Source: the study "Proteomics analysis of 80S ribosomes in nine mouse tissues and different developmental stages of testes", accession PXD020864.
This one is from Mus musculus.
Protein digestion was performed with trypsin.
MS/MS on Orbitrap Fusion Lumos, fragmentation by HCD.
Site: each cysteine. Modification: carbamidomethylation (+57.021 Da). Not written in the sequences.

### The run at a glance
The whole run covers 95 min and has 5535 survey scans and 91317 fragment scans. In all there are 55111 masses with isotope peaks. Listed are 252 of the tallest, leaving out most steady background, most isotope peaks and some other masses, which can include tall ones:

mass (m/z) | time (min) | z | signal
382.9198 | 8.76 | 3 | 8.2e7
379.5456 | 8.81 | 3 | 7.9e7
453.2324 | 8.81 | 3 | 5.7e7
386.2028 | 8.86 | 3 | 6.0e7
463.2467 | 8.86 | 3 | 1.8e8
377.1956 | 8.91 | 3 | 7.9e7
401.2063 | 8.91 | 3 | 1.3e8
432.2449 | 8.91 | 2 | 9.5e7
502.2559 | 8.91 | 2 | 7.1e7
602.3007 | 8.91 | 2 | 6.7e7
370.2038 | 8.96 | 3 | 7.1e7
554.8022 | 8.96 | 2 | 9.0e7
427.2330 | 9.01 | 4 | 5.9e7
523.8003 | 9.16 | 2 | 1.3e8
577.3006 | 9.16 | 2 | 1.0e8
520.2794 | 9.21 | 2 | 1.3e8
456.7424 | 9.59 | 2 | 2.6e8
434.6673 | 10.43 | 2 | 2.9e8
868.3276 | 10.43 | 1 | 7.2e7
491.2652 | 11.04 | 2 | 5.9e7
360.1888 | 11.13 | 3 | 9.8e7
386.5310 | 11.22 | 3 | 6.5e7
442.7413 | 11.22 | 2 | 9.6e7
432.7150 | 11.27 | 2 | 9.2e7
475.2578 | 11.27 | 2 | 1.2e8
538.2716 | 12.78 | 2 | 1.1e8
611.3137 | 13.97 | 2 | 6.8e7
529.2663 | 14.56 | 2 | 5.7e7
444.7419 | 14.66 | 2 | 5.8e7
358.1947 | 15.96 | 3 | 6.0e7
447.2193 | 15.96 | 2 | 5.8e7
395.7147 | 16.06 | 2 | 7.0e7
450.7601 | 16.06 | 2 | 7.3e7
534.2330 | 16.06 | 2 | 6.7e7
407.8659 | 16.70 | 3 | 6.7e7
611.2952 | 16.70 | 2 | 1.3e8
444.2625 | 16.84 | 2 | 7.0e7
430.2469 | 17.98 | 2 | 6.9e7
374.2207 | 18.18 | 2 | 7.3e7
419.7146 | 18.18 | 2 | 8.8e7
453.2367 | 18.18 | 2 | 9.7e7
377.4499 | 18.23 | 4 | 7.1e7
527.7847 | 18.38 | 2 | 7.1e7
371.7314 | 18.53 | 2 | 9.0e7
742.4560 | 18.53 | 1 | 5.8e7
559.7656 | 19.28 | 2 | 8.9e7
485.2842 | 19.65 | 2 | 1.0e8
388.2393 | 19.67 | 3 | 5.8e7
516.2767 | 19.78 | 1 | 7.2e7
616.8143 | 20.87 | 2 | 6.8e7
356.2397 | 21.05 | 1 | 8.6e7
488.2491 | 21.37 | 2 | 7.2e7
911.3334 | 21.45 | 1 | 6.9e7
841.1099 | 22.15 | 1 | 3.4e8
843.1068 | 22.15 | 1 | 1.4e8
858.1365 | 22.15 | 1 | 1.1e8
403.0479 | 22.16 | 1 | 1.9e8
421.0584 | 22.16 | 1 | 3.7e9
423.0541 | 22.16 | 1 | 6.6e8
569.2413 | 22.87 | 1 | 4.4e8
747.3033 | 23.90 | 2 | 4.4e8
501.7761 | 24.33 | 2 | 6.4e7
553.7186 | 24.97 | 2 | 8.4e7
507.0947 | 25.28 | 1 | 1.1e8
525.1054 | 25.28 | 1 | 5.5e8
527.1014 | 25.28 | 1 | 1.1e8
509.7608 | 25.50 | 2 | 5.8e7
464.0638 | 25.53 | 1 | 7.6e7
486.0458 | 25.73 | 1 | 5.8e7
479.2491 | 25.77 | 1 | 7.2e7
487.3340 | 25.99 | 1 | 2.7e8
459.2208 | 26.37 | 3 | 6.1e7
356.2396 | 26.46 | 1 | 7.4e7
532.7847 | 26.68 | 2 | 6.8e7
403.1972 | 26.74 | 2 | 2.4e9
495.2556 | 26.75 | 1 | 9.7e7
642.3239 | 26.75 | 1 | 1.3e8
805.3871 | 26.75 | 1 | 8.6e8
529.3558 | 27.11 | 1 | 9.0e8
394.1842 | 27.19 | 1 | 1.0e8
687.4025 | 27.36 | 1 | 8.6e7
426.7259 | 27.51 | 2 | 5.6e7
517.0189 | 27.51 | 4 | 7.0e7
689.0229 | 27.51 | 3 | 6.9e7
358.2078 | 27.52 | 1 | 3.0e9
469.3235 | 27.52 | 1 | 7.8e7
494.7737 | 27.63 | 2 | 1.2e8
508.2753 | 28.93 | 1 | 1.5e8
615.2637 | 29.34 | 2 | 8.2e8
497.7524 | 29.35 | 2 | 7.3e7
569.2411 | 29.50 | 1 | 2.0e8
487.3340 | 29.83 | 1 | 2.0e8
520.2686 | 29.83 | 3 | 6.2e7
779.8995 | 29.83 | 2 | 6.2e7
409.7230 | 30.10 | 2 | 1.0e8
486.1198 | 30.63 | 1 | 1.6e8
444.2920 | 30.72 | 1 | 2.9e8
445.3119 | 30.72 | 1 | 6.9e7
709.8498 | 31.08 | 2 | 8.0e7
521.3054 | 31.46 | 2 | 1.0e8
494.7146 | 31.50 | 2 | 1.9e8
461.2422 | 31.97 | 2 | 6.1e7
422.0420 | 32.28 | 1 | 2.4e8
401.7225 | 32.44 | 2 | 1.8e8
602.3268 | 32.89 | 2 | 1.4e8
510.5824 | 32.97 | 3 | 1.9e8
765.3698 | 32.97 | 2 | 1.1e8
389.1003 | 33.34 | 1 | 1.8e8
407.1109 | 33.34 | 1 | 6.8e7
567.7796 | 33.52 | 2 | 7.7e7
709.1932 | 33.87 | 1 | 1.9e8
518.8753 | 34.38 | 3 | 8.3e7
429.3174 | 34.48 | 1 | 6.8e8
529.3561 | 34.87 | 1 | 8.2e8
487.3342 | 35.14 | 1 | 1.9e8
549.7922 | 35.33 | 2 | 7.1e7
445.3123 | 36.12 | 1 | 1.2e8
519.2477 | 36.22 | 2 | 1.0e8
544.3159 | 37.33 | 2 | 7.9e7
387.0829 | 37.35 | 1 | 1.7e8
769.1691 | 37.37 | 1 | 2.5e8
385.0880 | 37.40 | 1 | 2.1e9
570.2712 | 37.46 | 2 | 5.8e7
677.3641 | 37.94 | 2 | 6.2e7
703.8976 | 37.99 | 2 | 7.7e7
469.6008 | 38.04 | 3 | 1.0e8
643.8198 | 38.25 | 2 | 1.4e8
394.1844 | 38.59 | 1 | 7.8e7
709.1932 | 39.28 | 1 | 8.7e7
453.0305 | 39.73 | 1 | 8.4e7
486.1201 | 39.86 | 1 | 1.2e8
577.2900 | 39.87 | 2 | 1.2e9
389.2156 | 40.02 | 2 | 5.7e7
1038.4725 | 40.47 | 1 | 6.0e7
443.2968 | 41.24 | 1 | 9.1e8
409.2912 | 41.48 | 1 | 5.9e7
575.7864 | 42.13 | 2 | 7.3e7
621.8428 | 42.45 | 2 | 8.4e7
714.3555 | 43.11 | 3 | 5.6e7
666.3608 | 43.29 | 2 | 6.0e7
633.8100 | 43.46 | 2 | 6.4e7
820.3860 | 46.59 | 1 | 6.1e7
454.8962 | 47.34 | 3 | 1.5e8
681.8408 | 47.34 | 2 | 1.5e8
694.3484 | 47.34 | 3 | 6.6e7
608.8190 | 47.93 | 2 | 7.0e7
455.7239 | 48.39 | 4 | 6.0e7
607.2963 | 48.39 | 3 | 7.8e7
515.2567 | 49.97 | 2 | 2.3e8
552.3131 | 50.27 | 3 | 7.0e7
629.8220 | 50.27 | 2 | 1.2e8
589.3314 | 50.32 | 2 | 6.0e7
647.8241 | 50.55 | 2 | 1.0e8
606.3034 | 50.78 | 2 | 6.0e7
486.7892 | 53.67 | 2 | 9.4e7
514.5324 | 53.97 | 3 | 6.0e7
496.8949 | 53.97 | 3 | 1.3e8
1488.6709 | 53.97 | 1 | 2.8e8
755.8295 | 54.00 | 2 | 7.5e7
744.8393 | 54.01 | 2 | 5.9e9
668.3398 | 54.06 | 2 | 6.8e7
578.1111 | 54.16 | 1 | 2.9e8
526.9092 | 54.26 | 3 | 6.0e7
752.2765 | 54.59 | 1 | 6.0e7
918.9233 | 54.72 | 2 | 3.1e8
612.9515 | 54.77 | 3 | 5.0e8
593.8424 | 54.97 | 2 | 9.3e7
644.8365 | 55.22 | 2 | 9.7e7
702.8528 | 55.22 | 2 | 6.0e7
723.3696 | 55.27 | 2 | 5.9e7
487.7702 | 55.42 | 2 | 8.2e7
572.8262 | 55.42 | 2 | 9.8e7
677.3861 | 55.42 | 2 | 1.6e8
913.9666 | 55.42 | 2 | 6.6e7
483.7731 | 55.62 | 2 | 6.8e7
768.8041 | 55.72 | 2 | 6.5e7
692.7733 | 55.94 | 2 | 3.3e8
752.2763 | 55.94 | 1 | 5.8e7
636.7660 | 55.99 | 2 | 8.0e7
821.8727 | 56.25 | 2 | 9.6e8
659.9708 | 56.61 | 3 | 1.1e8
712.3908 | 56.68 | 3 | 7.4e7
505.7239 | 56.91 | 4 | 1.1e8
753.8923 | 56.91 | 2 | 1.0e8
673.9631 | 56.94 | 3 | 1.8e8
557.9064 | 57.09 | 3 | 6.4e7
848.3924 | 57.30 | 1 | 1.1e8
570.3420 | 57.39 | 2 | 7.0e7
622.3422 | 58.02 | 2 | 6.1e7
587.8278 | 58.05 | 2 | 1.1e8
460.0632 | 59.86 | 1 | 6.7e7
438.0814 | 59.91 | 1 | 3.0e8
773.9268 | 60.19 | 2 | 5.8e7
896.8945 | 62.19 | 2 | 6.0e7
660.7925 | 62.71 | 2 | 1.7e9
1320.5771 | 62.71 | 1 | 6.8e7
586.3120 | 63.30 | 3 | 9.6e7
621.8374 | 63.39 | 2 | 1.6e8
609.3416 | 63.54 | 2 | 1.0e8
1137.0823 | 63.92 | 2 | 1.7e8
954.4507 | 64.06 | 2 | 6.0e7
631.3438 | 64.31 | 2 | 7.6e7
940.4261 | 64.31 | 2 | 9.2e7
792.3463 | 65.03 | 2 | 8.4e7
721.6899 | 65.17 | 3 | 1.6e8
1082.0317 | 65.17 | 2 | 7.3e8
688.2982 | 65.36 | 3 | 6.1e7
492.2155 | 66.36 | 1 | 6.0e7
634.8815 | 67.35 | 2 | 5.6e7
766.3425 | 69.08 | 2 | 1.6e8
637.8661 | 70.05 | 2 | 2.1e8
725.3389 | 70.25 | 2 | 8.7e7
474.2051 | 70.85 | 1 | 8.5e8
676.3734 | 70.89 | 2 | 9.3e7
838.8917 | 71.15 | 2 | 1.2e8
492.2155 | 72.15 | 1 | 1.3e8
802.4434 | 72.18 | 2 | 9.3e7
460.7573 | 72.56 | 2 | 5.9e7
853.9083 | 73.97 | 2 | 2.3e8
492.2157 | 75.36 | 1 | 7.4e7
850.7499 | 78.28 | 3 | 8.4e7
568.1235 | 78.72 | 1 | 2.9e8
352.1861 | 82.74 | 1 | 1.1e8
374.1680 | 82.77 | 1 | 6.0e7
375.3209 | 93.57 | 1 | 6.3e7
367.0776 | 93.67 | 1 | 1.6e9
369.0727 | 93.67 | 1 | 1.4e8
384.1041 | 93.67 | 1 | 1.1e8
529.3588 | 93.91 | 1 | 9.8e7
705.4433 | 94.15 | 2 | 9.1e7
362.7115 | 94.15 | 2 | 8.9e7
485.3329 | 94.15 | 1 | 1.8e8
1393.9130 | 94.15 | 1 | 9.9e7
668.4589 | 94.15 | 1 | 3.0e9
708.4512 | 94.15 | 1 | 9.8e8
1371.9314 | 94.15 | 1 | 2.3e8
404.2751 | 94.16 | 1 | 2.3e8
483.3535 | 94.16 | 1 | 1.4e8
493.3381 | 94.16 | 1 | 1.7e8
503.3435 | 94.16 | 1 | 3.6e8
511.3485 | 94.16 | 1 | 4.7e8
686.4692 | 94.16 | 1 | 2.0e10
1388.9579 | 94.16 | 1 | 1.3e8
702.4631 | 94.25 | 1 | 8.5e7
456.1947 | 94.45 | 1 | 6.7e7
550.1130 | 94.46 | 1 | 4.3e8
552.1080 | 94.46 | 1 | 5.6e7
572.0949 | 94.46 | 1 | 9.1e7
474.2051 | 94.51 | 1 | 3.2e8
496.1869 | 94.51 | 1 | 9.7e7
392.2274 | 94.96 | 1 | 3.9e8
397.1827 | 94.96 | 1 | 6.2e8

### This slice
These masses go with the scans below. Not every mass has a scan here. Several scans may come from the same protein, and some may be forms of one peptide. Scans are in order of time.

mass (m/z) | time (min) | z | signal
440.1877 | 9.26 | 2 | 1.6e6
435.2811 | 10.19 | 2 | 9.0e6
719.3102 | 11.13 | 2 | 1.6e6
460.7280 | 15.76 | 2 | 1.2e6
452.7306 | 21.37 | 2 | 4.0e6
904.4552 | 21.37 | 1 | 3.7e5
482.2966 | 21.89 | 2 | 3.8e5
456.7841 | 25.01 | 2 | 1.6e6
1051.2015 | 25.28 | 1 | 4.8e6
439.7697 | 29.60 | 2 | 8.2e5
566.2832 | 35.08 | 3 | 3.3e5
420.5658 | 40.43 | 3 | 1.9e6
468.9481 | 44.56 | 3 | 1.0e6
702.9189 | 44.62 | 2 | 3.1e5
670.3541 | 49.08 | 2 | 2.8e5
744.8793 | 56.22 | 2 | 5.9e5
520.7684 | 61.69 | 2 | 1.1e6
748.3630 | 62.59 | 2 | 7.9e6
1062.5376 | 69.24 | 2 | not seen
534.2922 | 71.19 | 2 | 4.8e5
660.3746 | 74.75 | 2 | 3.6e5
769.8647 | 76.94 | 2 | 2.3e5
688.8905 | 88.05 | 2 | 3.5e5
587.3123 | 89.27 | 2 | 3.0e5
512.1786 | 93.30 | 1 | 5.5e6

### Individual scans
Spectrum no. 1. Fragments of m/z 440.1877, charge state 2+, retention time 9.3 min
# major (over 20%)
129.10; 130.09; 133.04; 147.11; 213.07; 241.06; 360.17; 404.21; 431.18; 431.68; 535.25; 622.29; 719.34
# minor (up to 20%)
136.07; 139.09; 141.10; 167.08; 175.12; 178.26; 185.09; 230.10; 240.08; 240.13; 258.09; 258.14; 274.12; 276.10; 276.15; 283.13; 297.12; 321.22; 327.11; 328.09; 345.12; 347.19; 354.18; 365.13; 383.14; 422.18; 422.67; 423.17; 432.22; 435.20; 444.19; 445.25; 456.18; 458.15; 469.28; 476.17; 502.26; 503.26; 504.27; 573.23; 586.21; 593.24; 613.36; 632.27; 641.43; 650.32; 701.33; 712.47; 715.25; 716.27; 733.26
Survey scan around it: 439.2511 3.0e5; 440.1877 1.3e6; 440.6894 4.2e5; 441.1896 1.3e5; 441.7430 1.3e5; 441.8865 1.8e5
Assignment: CPSMGAEK
Assignment confidence: 99%
Source protein: Glycylpeptide N-tetradecanoyltransferase 1 (Nmt1, O70310)
Fragment ions: 129.10 -> y_1-H2O+; 130.09 -> y_1-NH3+; 133.04 -> a_1+; 147.11 -> y_1+; 167.08 -> PS-H2O internal; 185.09 -> PS internal; 230.10 -> a_2+; 240.08 -> b_2-H2O+; 258.09 -> b_2+; 258.14 -> y_2-H2O+; 276.10 -> SMG internal; 276.15 -> y_2+; 327.11 -> b_3-H2O+; 345.12 -> b_3+; 347.19 -> y_3+; 360.17 -> y_7++; 404.21 -> y_4+; 431.18 -> parent-H2O++; 431.68 -> parent-NH3++; 444.19 -> PSMGA internal; 458.15 -> b_4-H2O+; 535.25 -> y_5+; 573.23 -> PSMGAE internal; 586.21 -> b_6-H2O+; 622.29 -> y_6+; 701.33 -> y_7-H2O+; 715.25 -> b_7-H2O+; 719.34 -> y_7+

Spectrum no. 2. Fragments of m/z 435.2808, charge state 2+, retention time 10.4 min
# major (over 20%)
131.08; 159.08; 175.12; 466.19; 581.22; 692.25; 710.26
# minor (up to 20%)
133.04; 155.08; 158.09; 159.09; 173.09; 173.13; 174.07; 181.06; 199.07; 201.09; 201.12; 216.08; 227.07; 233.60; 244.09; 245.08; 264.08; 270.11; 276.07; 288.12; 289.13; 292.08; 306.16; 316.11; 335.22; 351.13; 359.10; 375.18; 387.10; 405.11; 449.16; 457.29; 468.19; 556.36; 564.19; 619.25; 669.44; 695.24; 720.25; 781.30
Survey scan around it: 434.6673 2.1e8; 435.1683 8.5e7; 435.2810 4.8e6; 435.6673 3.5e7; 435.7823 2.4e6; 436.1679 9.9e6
Assignment: TVIVKGPR
Assignment confidence: 90%
Source protein: Large ribosomal subunit protein uL6 (Rpl9, P51410)
Fragment ions: 158.09 -> y_1-NH3+; 173.13 -> a_2+; 175.12 -> y_1+; 201.12 -> b_2+; 335.22 -> y_6++; 457.29 -> y_4+; 556.36 -> y_5+; 669.44 -> y_6+

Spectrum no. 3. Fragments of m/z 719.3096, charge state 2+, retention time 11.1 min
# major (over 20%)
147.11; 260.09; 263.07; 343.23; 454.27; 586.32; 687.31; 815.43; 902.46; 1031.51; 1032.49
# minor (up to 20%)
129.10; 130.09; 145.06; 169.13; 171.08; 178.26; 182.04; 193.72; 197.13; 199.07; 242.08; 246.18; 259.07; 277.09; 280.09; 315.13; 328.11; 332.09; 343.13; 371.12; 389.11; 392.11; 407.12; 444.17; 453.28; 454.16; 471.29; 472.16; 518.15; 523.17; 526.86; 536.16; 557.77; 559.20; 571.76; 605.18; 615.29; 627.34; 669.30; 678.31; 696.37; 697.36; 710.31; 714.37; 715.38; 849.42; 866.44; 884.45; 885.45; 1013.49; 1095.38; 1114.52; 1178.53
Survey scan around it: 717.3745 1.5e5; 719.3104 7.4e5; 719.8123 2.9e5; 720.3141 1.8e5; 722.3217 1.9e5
Assignment: GSDM[Oxidation]ESTQDQPVK
Assignment confidence: 99%
Source protein: Glycylpeptide N-tetradecanoyltransferase 1 (Nmt1, O70310)
Fragment ions: 129.10 -> y_1-H2O+; 130.09 -> y_1-NH3+; 145.06 -> b_2+; 147.11 -> y_1+; 169.13 -> PV-CO internal; 197.13 -> PV internal; 242.08 -> b_3-H2O+; 246.18 -> y_2+; 259.07 -> M[Oxidation]E-H2O internal; 260.09 -> b_3+; 263.07 -> DM[Oxidation] internal; 277.09 -> M[Oxidation]E internal; 343.13 -> b_4-CH4SO+; 343.23 -> y_3+; 389.11 -> b_4-H2O+; 392.11 -> DM[Oxidation]E internal; 407.12 -> b_4+; 453.28 -> y_4-H2O+; 454.27 -> y_4-NH3+; 471.29 -> y_4+; 472.16 -> b_5-CH4SO+; 518.15 -> b_5-H2O+; 536.16 -> b_5+; 559.20 -> b_6-CH4SO+; 586.32 -> y_5+; 605.18 -> b_6-H2O+; 687.31 -> parent-CH4SO++; 696.37 -> y_6-H2O+; 710.31 -> parent-H2O++; 714.37 -> y_6+; 815.43 -> y_7+; 884.45 -> y_8-H2O+; 902.46 -> y_8+; 1013.49 -> y_9-H2O+; 1031.51 -> y_9+; 1095.38 -> b_10+; 1178.53 -> y_10+

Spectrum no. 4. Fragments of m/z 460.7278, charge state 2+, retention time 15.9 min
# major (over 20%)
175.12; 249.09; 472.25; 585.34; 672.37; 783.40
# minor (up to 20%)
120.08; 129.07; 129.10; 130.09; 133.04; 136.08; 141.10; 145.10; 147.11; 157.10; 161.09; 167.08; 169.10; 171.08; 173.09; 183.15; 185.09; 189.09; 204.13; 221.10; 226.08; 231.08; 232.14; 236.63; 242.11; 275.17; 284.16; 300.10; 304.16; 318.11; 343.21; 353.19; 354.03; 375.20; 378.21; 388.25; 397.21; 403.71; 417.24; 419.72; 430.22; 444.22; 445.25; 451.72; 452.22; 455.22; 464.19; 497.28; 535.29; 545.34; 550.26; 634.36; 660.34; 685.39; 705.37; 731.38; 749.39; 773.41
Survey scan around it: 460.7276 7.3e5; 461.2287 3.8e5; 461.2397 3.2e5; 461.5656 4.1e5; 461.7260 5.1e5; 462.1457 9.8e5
Assignment: M[Oxidation]TSLPAER
Assignment confidence: 99%
Source protein: Glycylpeptide N-tetradecanoyltransferase 1 (Nmt1, O70310)
Fragment ions: 141.10 -> PA-CO internal; 161.09 -> TS-CO internal; 169.10 -> PA internal; 171.08 -> TS-H2O internal; 175.12 -> y_1+; 185.09 -> b_2-CH4SO+; 189.09 -> TS internal; 221.10 -> a_2+; 231.08 -> b_2-H2O+; 236.63 -> y_4++; 249.09 -> b_2+; 304.16 -> y_2+; 318.11 -> b_3-H2O+; 375.20 -> y_3+; 378.21 -> y_7-H2O++; 451.72 -> parent-H2O++; 455.22 -> y_4-NH3+; 472.25 -> y_4+; 585.34 -> y_5+; 672.37 -> y_6+; 773.41 -> y_7+

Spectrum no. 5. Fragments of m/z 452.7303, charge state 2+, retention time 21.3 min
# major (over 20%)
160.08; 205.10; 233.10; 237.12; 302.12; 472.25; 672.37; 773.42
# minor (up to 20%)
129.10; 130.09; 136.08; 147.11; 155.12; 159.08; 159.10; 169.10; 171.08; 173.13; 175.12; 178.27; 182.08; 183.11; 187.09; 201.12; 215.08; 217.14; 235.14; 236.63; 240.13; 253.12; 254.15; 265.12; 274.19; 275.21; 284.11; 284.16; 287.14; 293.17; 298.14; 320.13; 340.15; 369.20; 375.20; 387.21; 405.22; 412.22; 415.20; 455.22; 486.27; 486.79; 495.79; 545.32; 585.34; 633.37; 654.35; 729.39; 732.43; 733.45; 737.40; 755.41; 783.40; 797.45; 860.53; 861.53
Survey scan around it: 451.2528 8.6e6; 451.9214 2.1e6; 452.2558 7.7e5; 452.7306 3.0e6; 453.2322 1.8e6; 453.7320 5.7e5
Relative to scan 4, this peptide measures about 16.00 Da lighter. Recurring here: that scan's y_1+, y_3+, y_4+, y_4++, y_5+, y_6+ and y_7+. Shifted by that mass: scan 4's b_2+ to 233.10.
Assignment: MTSLPAER
Assignment confidence: 99%
Source protein: Glycylpeptide N-tetradecanoyltransferase 1 (Nmt1, O70310)
Fragment ions: 169.10 -> PA internal; 173.13 -> SL-CO internal; 175.12 -> y_1+; 183.11 -> SL-H2O internal; 201.12 -> SL internal; 205.10 -> a_2+; 215.08 -> b_2-H2O+; 233.10 -> b_2+; 236.63 -> y_4++; 287.14 -> y_2-NH3+; 293.17 -> y_5++; 298.14 -> PAE internal; 302.12 -> b_3-H2O+; 320.13 -> b_3+; 375.20 -> y_3+; 387.21 -> y_7++; 415.20 -> b_4-H2O+; 455.22 -> y_4-NH3+; 472.25 -> y_4+; 585.34 -> y_5+; 654.35 -> y_6-H2O+; 672.37 -> y_6+; 755.41 -> y_7-H2O+; 773.42 -> y_7+

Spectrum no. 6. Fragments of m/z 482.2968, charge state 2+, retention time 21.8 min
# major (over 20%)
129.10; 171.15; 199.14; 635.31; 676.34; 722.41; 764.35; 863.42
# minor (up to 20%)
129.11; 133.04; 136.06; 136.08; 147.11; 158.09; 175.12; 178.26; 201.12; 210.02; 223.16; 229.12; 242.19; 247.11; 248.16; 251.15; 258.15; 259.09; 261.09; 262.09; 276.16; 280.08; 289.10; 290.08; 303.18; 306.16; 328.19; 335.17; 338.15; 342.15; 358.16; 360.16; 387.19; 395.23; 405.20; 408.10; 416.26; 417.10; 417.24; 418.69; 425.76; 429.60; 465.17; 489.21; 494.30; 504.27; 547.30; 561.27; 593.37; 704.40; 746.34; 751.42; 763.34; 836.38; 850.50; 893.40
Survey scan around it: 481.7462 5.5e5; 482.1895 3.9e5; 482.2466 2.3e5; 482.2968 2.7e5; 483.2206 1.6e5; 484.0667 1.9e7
Assignment: LKEVVFTK
Assignment confidence: 99%
Source protein: Alpha-aminoadipic semialdehyde synthase, mitochondrial (Aass, Q99K67)
Fragment ions: 129.10 -> y_1-H2O+; 147.11 -> y_1+; 242.19 -> b_2+; 248.16 -> y_2+; 395.23 -> y_3+; 417.24 -> y_7-NH3++; 425.76 -> y_7++; 494.30 -> y_4+; 593.37 -> y_5+; 704.40 -> y_6-H2O+; 722.41 -> y_6+; 850.50 -> y_7+
Apparently also in the isolation window: VVEMVEEK/2 at m/z 481.74, with 199.14 -> b_2+; 276.16 -> y_2+; 328.19 -> b_3+; 405.20 -> y_3+; 504.27 -> y_4+; 635.31 -> y_5+; 764.35 -> y_6+; 863.42 -> y_7+

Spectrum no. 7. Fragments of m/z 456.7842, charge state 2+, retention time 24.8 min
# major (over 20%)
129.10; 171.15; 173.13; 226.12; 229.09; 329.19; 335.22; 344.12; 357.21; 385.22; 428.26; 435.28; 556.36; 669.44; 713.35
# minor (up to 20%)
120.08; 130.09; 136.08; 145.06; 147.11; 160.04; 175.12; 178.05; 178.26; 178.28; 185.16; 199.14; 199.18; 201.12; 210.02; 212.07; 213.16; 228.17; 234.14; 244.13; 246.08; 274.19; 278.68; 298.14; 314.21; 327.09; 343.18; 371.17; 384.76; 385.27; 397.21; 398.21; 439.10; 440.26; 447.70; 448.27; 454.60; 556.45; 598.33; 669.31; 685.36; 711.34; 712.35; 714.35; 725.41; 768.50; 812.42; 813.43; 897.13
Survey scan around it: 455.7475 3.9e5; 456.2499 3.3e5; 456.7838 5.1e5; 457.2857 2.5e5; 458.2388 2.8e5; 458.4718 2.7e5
Compared with scan 2, this peptide measures about 43.01 Da heavier. Recurring here: scan 2's y_1+, y_5+, y_6+ and y_6++. Shifted by that mass: that scan's b_2+ to 244.13.
Assignment: [Carbamyl]-TVIVKGPR
Assignment confidence: 90%
Source protein: Large ribosomal subunit protein uL6 (Rpl9, P51410)
Fragment ions: 145.06 -> b_1+; 175.12 -> y_1+; 185.16 -> VI-CO internal; 213.16 -> VI internal; 226.12 -> b_2-H2O+; 228.17 -> VK internal; 244.13 -> b_2+; 278.68 -> y_5++; 329.19 -> y_3+; 335.22 -> y_6++; 357.21 -> b_3+; 384.76 -> y_7++; 440.26 -> y_4-NH3+; 448.27 -> parent-NH3++; 556.36 -> y_5+; 669.44 -> y_6+; 768.50 -> y_7+

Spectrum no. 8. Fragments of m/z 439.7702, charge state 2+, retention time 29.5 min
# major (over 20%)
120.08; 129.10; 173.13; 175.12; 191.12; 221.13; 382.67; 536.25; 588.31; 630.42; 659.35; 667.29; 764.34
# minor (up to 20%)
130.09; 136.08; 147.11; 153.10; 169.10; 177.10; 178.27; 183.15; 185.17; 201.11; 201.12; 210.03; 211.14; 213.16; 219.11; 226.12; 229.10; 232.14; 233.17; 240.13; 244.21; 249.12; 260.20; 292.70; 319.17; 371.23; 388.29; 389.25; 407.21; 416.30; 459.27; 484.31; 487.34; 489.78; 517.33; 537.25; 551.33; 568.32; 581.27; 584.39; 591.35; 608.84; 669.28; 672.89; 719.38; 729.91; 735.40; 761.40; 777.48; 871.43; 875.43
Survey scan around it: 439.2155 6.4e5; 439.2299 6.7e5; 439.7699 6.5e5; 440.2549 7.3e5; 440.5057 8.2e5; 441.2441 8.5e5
Assignment: TFLEKLK
Assignment confidence: 99%
Source protein: Glycylpeptide N-tetradecanoyltransferase 1 (Nmt1, O70310) (or a close relative)
Fragment ions: 120.08 -> immonium F; 129.10 -> y_1-H2O+; 130.09 -> y_1-NH3+; 147.11 -> y_1+; 221.13 -> a_2+; 249.12 -> b_2+; 260.20 -> y_2+; 371.23 -> LEK internal; 388.29 -> y_3+; 389.25 -> y_6++; 484.31 -> LEKL internal; 517.33 -> y_4+; 630.42 -> y_5+; 777.48 -> y_6+

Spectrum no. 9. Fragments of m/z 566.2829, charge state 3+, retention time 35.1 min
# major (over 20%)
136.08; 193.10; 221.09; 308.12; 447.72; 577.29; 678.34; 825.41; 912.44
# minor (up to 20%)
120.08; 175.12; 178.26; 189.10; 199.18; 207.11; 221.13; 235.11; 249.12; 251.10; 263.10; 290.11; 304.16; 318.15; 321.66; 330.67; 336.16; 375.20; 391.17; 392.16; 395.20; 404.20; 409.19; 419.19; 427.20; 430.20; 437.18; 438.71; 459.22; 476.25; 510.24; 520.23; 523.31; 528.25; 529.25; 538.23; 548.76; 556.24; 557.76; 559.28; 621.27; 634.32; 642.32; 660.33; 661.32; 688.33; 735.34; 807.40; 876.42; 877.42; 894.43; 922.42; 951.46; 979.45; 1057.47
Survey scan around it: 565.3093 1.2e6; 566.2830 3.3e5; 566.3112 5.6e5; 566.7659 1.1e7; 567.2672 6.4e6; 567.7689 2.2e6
Assignment: unknown

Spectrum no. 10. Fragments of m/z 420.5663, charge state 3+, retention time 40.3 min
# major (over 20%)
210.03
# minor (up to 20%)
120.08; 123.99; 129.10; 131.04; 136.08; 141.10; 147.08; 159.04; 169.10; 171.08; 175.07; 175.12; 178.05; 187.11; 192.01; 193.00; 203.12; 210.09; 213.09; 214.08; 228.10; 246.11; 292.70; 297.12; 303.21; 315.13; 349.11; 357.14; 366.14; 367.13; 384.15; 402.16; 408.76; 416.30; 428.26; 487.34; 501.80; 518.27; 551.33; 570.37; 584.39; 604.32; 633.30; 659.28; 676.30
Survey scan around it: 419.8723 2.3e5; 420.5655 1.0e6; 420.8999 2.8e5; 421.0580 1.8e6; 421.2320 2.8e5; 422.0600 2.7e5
Assignment: [Carbamyl]-DVFRDPALKR
Assignment confidence: 85%
Source protein: Large ribosomal subunit protein eL27 (Rpl27, P61358)
Fragment ions: 120.08 -> immonium F; 131.04 -> a_1+; 159.04 -> b_1+; 175.12 -> y_1+; 292.70 -> y_5++; 303.21 -> y_2+; 416.30 -> y_3+; 428.26 -> y_7++; 487.34 -> y_4+; 501.80 -> y_8++; 518.27 -> VFRD internal; 551.33 -> y_9++; 584.39 -> y_5+; 659.28 -> b_5-NH3+; 676.30 -> b_5+

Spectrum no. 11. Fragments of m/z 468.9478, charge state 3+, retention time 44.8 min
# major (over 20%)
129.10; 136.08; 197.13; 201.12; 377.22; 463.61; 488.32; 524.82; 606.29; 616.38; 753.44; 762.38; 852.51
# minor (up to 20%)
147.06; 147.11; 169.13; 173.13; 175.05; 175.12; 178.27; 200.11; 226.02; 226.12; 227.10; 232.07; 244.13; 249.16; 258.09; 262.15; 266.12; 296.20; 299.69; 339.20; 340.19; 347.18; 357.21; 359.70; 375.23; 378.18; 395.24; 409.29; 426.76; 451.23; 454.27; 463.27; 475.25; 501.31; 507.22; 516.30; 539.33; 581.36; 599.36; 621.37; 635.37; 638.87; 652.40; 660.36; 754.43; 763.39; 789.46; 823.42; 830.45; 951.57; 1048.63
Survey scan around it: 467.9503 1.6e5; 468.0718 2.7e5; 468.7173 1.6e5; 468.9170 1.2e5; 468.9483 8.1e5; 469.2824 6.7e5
Assignment: KDIPVVHQLLSR
Assignment confidence: 99%
Source protein: Glycylpeptide N-tetradecanoyltransferase 1 (Nmt1, O70310)
Fragment ions: 169.13 -> PV-CO internal; 173.13 -> LS-CO internal; 175.12 -> y_1+; 197.13 -> PV internal; 201.12 -> LS internal; 226.12 -> b_2-H2O+; 227.10 -> b_2-NH3+; 244.13 -> b_2+; 262.15 -> y_2+; 266.12 -> HQ internal; 296.20 -> PVV internal; 299.69 -> y_5-H2O++; 339.20 -> b_3-H2O+; 340.19 -> b_3-NH3+; 357.21 -> b_3+; 375.23 -> y_3+; 377.22 -> y_6++; 395.24 -> b_7++; 426.76 -> y_7++; 454.27 -> b_4+; 463.27 -> parent-NH3+++; 463.61 -> parent-NH3+++ isotope; 488.32 -> y_4+; 516.30 -> y_9-NH3++; 524.82 -> y_9++; 581.36 -> y_10++; 599.36 -> y_5-NH3+; 616.38 -> y_5+; 635.37 -> b_6-NH3+; 638.87 -> y_11++; 652.40 -> b_6+; 753.44 -> y_6+; 789.46 -> b_7+; 852.51 -> y_7+; 951.57 -> y_8+; 1048.63 -> y_9+

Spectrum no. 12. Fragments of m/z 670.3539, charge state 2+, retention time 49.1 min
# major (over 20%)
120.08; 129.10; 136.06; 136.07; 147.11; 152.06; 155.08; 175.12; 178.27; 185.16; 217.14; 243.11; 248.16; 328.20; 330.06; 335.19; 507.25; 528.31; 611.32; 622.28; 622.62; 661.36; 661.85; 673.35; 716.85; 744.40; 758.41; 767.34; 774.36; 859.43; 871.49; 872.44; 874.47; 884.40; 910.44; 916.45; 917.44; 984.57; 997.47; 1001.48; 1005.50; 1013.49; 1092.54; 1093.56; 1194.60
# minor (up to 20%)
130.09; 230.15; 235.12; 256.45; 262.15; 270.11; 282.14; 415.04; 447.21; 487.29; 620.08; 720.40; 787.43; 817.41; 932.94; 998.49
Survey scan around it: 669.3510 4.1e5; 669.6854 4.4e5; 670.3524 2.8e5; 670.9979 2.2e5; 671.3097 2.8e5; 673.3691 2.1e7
Assignment: ERIQFLSMSTK
Assignment confidence: 98%
Source protein: Alpha-aminoadipic semialdehyde synthase, mitochondrial (Aass, Q99K67)
Fragment ions: 120.08 -> immonium F; 129.10 -> y_1-H2O+; 130.09 -> y_1-NH3+; 147.11 -> y_1+; 230.15 -> y_2-H2O+; 248.16 -> y_2+; 335.19 -> y_3+; 661.85 -> parent-NH3++; 787.43 -> b_6+; 874.47 -> b_7+; 1005.50 -> b_8+; 1092.54 -> b_9+

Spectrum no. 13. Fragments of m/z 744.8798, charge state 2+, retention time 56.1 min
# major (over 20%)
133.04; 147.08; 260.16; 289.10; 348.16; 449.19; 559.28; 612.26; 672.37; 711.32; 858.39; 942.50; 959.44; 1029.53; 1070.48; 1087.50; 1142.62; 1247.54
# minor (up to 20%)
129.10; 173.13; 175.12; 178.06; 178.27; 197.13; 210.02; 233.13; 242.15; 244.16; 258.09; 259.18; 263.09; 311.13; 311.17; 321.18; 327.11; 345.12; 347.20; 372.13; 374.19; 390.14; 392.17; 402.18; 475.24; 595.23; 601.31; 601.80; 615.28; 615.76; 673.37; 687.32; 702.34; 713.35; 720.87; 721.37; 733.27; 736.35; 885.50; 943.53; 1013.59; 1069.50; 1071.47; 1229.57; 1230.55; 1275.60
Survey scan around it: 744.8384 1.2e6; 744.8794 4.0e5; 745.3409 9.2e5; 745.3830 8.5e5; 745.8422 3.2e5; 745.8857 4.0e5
Against scan 1, this peptide measures about 609.38 Da heavier. Recurring here: that scan's b_2+ and b_3+. Shifted by that mass: scan 1's y_4+ to 1013.59 (y_10+ here).
Assignment: CPSMGAEKVGLVLQ
Assignment confidence: 90%
Source protein: Glycylpeptide N-tetradecanoyltransferase 1 (Nmt1, O70310)
Fragment ions: 133.04 -> a_1+; 147.08 -> y_1+; 242.15 -> y_2-H2O+; 258.09 -> b_2+; 260.16 -> y_2+; 327.11 -> b_3-H2O+; 345.12 -> b_3+; 733.27 -> b_7+; 1013.59 -> y_10+
Apparently also in the isolation window: SIM[Oxidation]ISGNVLPDATR/2 at m/z 745.38, with 175.12 -> y_1+; 347.20 -> y_3+; 348.16 -> b_3+; 559.28 -> y_5+; 672.37 -> y_6+; 942.50 -> y_9+; 1029.53 -> y_10+

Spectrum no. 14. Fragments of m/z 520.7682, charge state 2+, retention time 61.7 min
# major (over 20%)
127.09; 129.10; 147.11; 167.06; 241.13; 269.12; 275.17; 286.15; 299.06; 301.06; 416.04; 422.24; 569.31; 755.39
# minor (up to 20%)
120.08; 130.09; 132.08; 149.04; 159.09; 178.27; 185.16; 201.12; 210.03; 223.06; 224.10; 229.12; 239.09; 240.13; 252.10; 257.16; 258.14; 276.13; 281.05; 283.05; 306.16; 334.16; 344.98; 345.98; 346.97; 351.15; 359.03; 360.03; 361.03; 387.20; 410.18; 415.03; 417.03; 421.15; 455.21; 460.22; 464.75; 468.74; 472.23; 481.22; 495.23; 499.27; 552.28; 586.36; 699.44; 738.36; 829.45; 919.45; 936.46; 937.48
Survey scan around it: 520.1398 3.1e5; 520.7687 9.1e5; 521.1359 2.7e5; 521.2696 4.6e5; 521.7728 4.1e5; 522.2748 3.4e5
Assignment: [Carbamyl]-NKWFFQK
Assignment confidence: 45%
Also possible: NK[Carbamyl]WFFQK 45%
The fragments leave the site open.
Source protein: Large ribosomal subunit protein eL27 (Rpl27, P61358)
Fragment ions, taking the likeliest candidate: 120.08 -> immonium F; 129.10 -> y_1-H2O+; 130.09 -> y_1-NH3+; 147.11 -> y_1+; 159.09 -> immonium W; 257.16 -> y_2-H2O+; 258.14 -> y_2-NH3+; 269.12 -> b_2-NH3+; 275.17 -> y_2+; 286.15 -> b_2+; 422.24 -> y_3+; 455.21 -> b_3-NH3+; 472.23 -> b_3+; 481.22 -> WFF internal; 552.28 -> y_4-NH3+; 569.31 -> y_4+; 738.36 -> y_5-NH3+; 755.39 -> y_5+

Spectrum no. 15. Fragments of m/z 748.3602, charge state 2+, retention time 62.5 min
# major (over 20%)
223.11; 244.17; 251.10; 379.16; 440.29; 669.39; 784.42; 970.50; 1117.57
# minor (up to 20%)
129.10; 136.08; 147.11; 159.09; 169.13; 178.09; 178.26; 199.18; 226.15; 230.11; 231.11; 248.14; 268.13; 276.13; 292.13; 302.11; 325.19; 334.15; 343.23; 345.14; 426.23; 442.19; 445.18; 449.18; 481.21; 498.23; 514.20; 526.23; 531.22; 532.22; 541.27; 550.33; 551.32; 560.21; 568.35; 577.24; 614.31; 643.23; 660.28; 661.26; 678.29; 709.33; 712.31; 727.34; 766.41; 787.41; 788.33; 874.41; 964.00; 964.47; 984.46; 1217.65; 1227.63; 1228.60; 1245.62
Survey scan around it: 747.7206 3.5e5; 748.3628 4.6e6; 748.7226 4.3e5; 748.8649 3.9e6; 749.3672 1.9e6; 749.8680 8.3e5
Assignment: SYQFWDTQPVPK
Assignment confidence: 99%
Source protein: Glycylpeptide N-tetradecanoyltransferase 1 (Nmt1, O70310)
Fragment ions: 129.10 -> y_1-H2O+; 136.08 -> immonium Y; 147.11 -> y_1+; 159.09 -> immonium W; 223.11 -> a_2+; 226.15 -> y_2-H2O+; 244.17 -> y_2+; 248.14 -> QF-CO internal; 251.10 -> b_2+; 276.13 -> QF internal; 292.13 -> YQ internal; 302.11 -> WD internal; 325.19 -> QPV internal; 334.15 -> FW internal; 343.23 -> y_3+; 345.14 -> DTQ internal; 379.16 -> b_3+; 426.23 -> TQPV internal; 440.29 -> y_4+; 442.19 -> DTQP internal; 449.18 -> FWD internal; 498.23 -> a_4+; 526.23 -> b_4+; 531.22 -> WDTQ internal; 551.32 -> y_5-NH3+; 568.35 -> y_5+; 577.24 -> QFWD internal; 614.31 -> y_10-H2O++; 669.39 -> y_6+; 712.31 -> b_5+; 766.41 -> y_7-H2O+; 784.42 -> y_7+; 970.50 -> y_8+; 1117.57 -> y_9+; 1228.60 -> y_10-NH3+; 1245.62 -> y_10+

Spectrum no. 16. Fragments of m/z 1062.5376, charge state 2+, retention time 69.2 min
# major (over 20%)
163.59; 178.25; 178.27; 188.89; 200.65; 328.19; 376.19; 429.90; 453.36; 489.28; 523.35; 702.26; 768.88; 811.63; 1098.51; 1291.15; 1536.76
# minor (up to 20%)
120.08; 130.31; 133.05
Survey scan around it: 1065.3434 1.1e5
Assignment: FIDLVPNNLPHEVTCDIK
Assignment confidence: 60%
Source protein: Cytochrome P450 2C54 (Cyp2c54, Q6XVG2), if the peptide is right
Fragment ions: 120.08 -> immonium F; 328.19 -> DLV internal; 376.19 -> b_3+; 489.28 -> b_4+; 768.88 -> y_13++; 1098.51 -> y_9+; 1536.76 -> y_13+

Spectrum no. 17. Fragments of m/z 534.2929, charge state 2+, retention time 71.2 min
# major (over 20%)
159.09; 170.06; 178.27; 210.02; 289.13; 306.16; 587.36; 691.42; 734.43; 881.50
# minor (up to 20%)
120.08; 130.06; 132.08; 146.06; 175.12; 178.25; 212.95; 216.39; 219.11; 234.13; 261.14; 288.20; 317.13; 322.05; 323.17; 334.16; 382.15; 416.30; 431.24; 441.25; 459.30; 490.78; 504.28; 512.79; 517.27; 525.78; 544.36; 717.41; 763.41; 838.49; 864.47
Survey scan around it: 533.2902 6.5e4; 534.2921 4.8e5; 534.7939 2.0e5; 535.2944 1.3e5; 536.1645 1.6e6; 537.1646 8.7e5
Assignment: WFFQK[Carbamyl]LR
Assignment confidence: 85%
Source protein: Large ribosomal subunit protein eL27 (Rpl27, P61358)
Fragment ions: 120.08 -> immonium F; 159.09 -> immonium W; 175.12 -> y_1+; 288.20 -> y_2+; 306.16 -> a_2+; 334.16 -> b_2+; 441.25 -> y_6++; 459.30 -> y_3+; 525.78 -> parent-NH3++; 587.36 -> y_4+; 717.41 -> y_5-NH3+; 734.43 -> y_5+; 864.47 -> y_6-NH3+; 881.50 -> y_6+

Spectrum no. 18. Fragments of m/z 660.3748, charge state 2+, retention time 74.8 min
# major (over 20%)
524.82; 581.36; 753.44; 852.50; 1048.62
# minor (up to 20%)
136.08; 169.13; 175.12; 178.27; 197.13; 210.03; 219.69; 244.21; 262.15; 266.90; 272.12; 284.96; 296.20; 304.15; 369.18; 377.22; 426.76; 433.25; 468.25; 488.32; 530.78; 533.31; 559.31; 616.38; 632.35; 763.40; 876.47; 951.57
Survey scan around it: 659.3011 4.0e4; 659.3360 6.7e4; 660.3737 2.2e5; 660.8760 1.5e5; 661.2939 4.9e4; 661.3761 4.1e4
Relative to scan 11, the neutral mass is about 85.09 Da lighter. Recurring here: that scan's y_6+, y_6++, y_7+, y_7++, y_8+, y_9+, y_9++ and y_10++. Moved by the same mass: that scan's b_3+ to 272.12 (b_2+ here), b_4+ to 369.18 (b_3+ here).
Assignment: [Carbamyl]-DIPVVHQLLSR
Assignment confidence: 85%
Source protein: Glycylpeptide N-tetradecanoyltransferase 1 (Nmt1, O70310)
Fragment ions: 169.13 -> PV-CO internal; 175.12 -> y_1+; 197.13 -> PV internal; 262.15 -> y_2+; 272.12 -> b_2+; 296.20 -> PVV internal; 369.18 -> b_3+; 377.22 -> y_6++; 426.76 -> y_7++; 433.25 -> PVVH internal; 468.25 -> b_4+; 488.32 -> y_4+; 524.82 -> y_9++; 581.36 -> y_10++; 616.38 -> y_5+; 753.44 -> y_6+; 852.50 -> y_7+; 951.57 -> y_8+; 1048.62 -> y_9+

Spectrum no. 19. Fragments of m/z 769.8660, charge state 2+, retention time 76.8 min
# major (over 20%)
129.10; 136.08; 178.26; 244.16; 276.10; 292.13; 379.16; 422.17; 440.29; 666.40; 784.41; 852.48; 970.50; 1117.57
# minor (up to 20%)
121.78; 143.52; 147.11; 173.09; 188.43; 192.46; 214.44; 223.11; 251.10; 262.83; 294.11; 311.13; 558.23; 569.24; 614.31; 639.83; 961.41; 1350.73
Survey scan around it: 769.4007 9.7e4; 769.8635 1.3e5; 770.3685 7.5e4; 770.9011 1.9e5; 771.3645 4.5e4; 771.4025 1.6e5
Relative to scan 15, this peptide measures about 43.01 Da heavier. The peaks in common include scan 15's y_1+, y_2+, y_4+, y_7+, y_8+ and y_9+. Shifted by that mass: scan 15's b_2+ to 294.11, b_3+ to 422.17, b_4+ to 569.24.
Assignment: [Carbamyl]-SYQFWDTQPVPK
Assignment confidence: 85%
Source protein: Glycylpeptide N-tetradecanoyltransferase 1 (Nmt1, O70310)
Fragment ions: 129.10 -> y_1-H2O+; 136.08 -> immonium Y; 147.11 -> y_1+; 244.16 -> y_2+; 276.10 -> b_2-H2O+; 292.13 -> YQ internal; 294.11 -> b_2+; 422.17 -> b_3+; 440.29 -> y_4+; 569.24 -> b_4+; 614.31 -> y_10-H2O++; 784.41 -> y_7+; 970.50 -> y_8+; 1117.57 -> y_9+

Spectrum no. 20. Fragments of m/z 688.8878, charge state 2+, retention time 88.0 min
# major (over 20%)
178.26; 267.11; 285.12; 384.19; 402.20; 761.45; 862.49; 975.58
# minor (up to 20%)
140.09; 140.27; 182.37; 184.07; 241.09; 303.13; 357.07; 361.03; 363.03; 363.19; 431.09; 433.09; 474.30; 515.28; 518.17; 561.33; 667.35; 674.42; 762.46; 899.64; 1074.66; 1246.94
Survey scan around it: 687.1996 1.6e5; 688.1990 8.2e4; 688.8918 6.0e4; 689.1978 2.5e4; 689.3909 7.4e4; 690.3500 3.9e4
Assignment: [Carbamyl]-GTTVITSLSSVLR
Assignment confidence: 85%
Source protein: Cytochrome P450 2C54 (Cyp2c54, Q6XVG2)
Fragment ions: 184.07 -> b_2-H2O+; 285.12 -> b_3-H2O+; 303.13 -> b_3+; 384.19 -> b_4-H2O+; 402.20 -> b_4+; 474.30 -> y_4+; 515.28 -> b_5+; 561.33 -> y_5+; 674.42 -> y_6+; 761.45 -> y_7+; 862.49 -> y_8+; 975.58 -> y_9+; 1074.66 -> y_10+

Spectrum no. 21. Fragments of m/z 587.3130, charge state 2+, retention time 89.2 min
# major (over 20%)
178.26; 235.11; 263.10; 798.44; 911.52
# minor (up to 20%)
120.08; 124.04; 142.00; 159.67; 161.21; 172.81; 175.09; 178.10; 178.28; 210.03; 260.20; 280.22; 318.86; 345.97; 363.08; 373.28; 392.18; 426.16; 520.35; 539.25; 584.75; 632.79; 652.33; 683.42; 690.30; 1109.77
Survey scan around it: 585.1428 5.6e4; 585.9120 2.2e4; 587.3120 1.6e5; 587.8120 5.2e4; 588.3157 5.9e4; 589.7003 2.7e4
Assignment: DFIDYFLIK
Assignment confidence: 99%
Source protein: Cytochrome P450 2C54 (Cyp2c54, Q6XVG2) (or a close relative)
Fragment ions: 120.08 -> immonium F; 235.11 -> a_2+; 260.20 -> y_2+; 263.10 -> b_2+; 373.28 -> y_3+; 392.18 -> IDY internal; 426.16 -> DYF internal; 520.35 -> y_4+; 539.25 -> FIDY internal; 683.42 -> y_5+; 798.44 -> y_6+; 911.52 -> y_7+

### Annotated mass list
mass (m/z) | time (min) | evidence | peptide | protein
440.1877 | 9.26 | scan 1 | CPSMGAEK | Nmt1
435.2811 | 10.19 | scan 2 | TVIVKGPR | Rpl9
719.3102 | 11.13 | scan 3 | GSDM[Oxidation]ESTQDQPVK | Nmt1
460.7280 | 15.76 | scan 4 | M[Oxidation]TSLPAER | Nmt1
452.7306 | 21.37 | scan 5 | MTSLPAER | Nmt1
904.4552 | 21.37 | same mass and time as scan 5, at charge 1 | MTSLPAER | Nmt1
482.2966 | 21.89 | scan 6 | LKEVVFTK | Aass
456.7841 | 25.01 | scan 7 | [Carbamyl]-TVIVKGPR | Rpl9
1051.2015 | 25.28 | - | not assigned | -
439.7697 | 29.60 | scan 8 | TFLEKLK | Nmt1 (or a close relative)
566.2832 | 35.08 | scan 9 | not assigned | -
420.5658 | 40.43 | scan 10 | [Carbamyl]-DVFRDPALKR | Rpl27
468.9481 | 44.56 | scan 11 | KDIPVVHQLLSR | Nmt1
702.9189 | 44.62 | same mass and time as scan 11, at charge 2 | KDIPVVHQLLSR | Nmt1
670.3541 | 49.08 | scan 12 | ERIQFLSMSTK | Aass
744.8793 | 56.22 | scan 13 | CPSMGAEKVGLVLQ | Nmt1
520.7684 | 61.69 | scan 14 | [Carbamyl]-NKWFFQK (site uncertain) | Rpl27
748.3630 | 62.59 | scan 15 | SYQFWDTQPVPK | Nmt1
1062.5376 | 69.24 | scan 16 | FIDLVPNNLPHEVTCDIK (uncertain) | Cyp2c54, if the peptide is right
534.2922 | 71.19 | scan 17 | WFFQK[Carbamyl]LR | Rpl27
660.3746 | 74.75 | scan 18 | [Carbamyl]-DIPVVHQLLSR | Nmt1
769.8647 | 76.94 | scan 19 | [Carbamyl]-SYQFWDTQPVPK | Nmt1
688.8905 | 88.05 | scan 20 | [Carbamyl]-GTTVITSLSSVLR | Cyp2c54
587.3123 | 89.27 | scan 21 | DFIDYFLIK | Cyp2c54 (or a close relative)
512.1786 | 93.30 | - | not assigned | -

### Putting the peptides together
- Scans 1, 3, 4, 5, 8, 11, 13, 15, 18 and 19: 8 peptides of Glycylpeptide N-tetradecanoyltransferase 1 (Nmt1, O70310). These scans cover residues 68-88, 116-127, 344-355, 460-466 and 483-496 of its 496 residues. 1 of the peptides could also come from a close relative.
- Scans 6 and 12: 2 peptides of Alpha-aminoadipic semialdehyde synthase, mitochondrial (Aass, Q99K67). These scans cover residues 470-480 and 779-786 of its 926 residues.
- Scans 10, 14 and 17: 3 peptides of Large ribosomal subunit protein eL27 (Rpl27, P61358). These scans cover residues 99-108 and 127-135 of its 136 residues.
- Scans 20 and 21: 2 peptides of Cytochrome P450 2C54 (Cyp2c54, Q6XVG2). These scans cover residues 262-270 and 384-396 of its 490 residues. 1 of the peptides could also come from a close relative. Scan 16 may belong here too.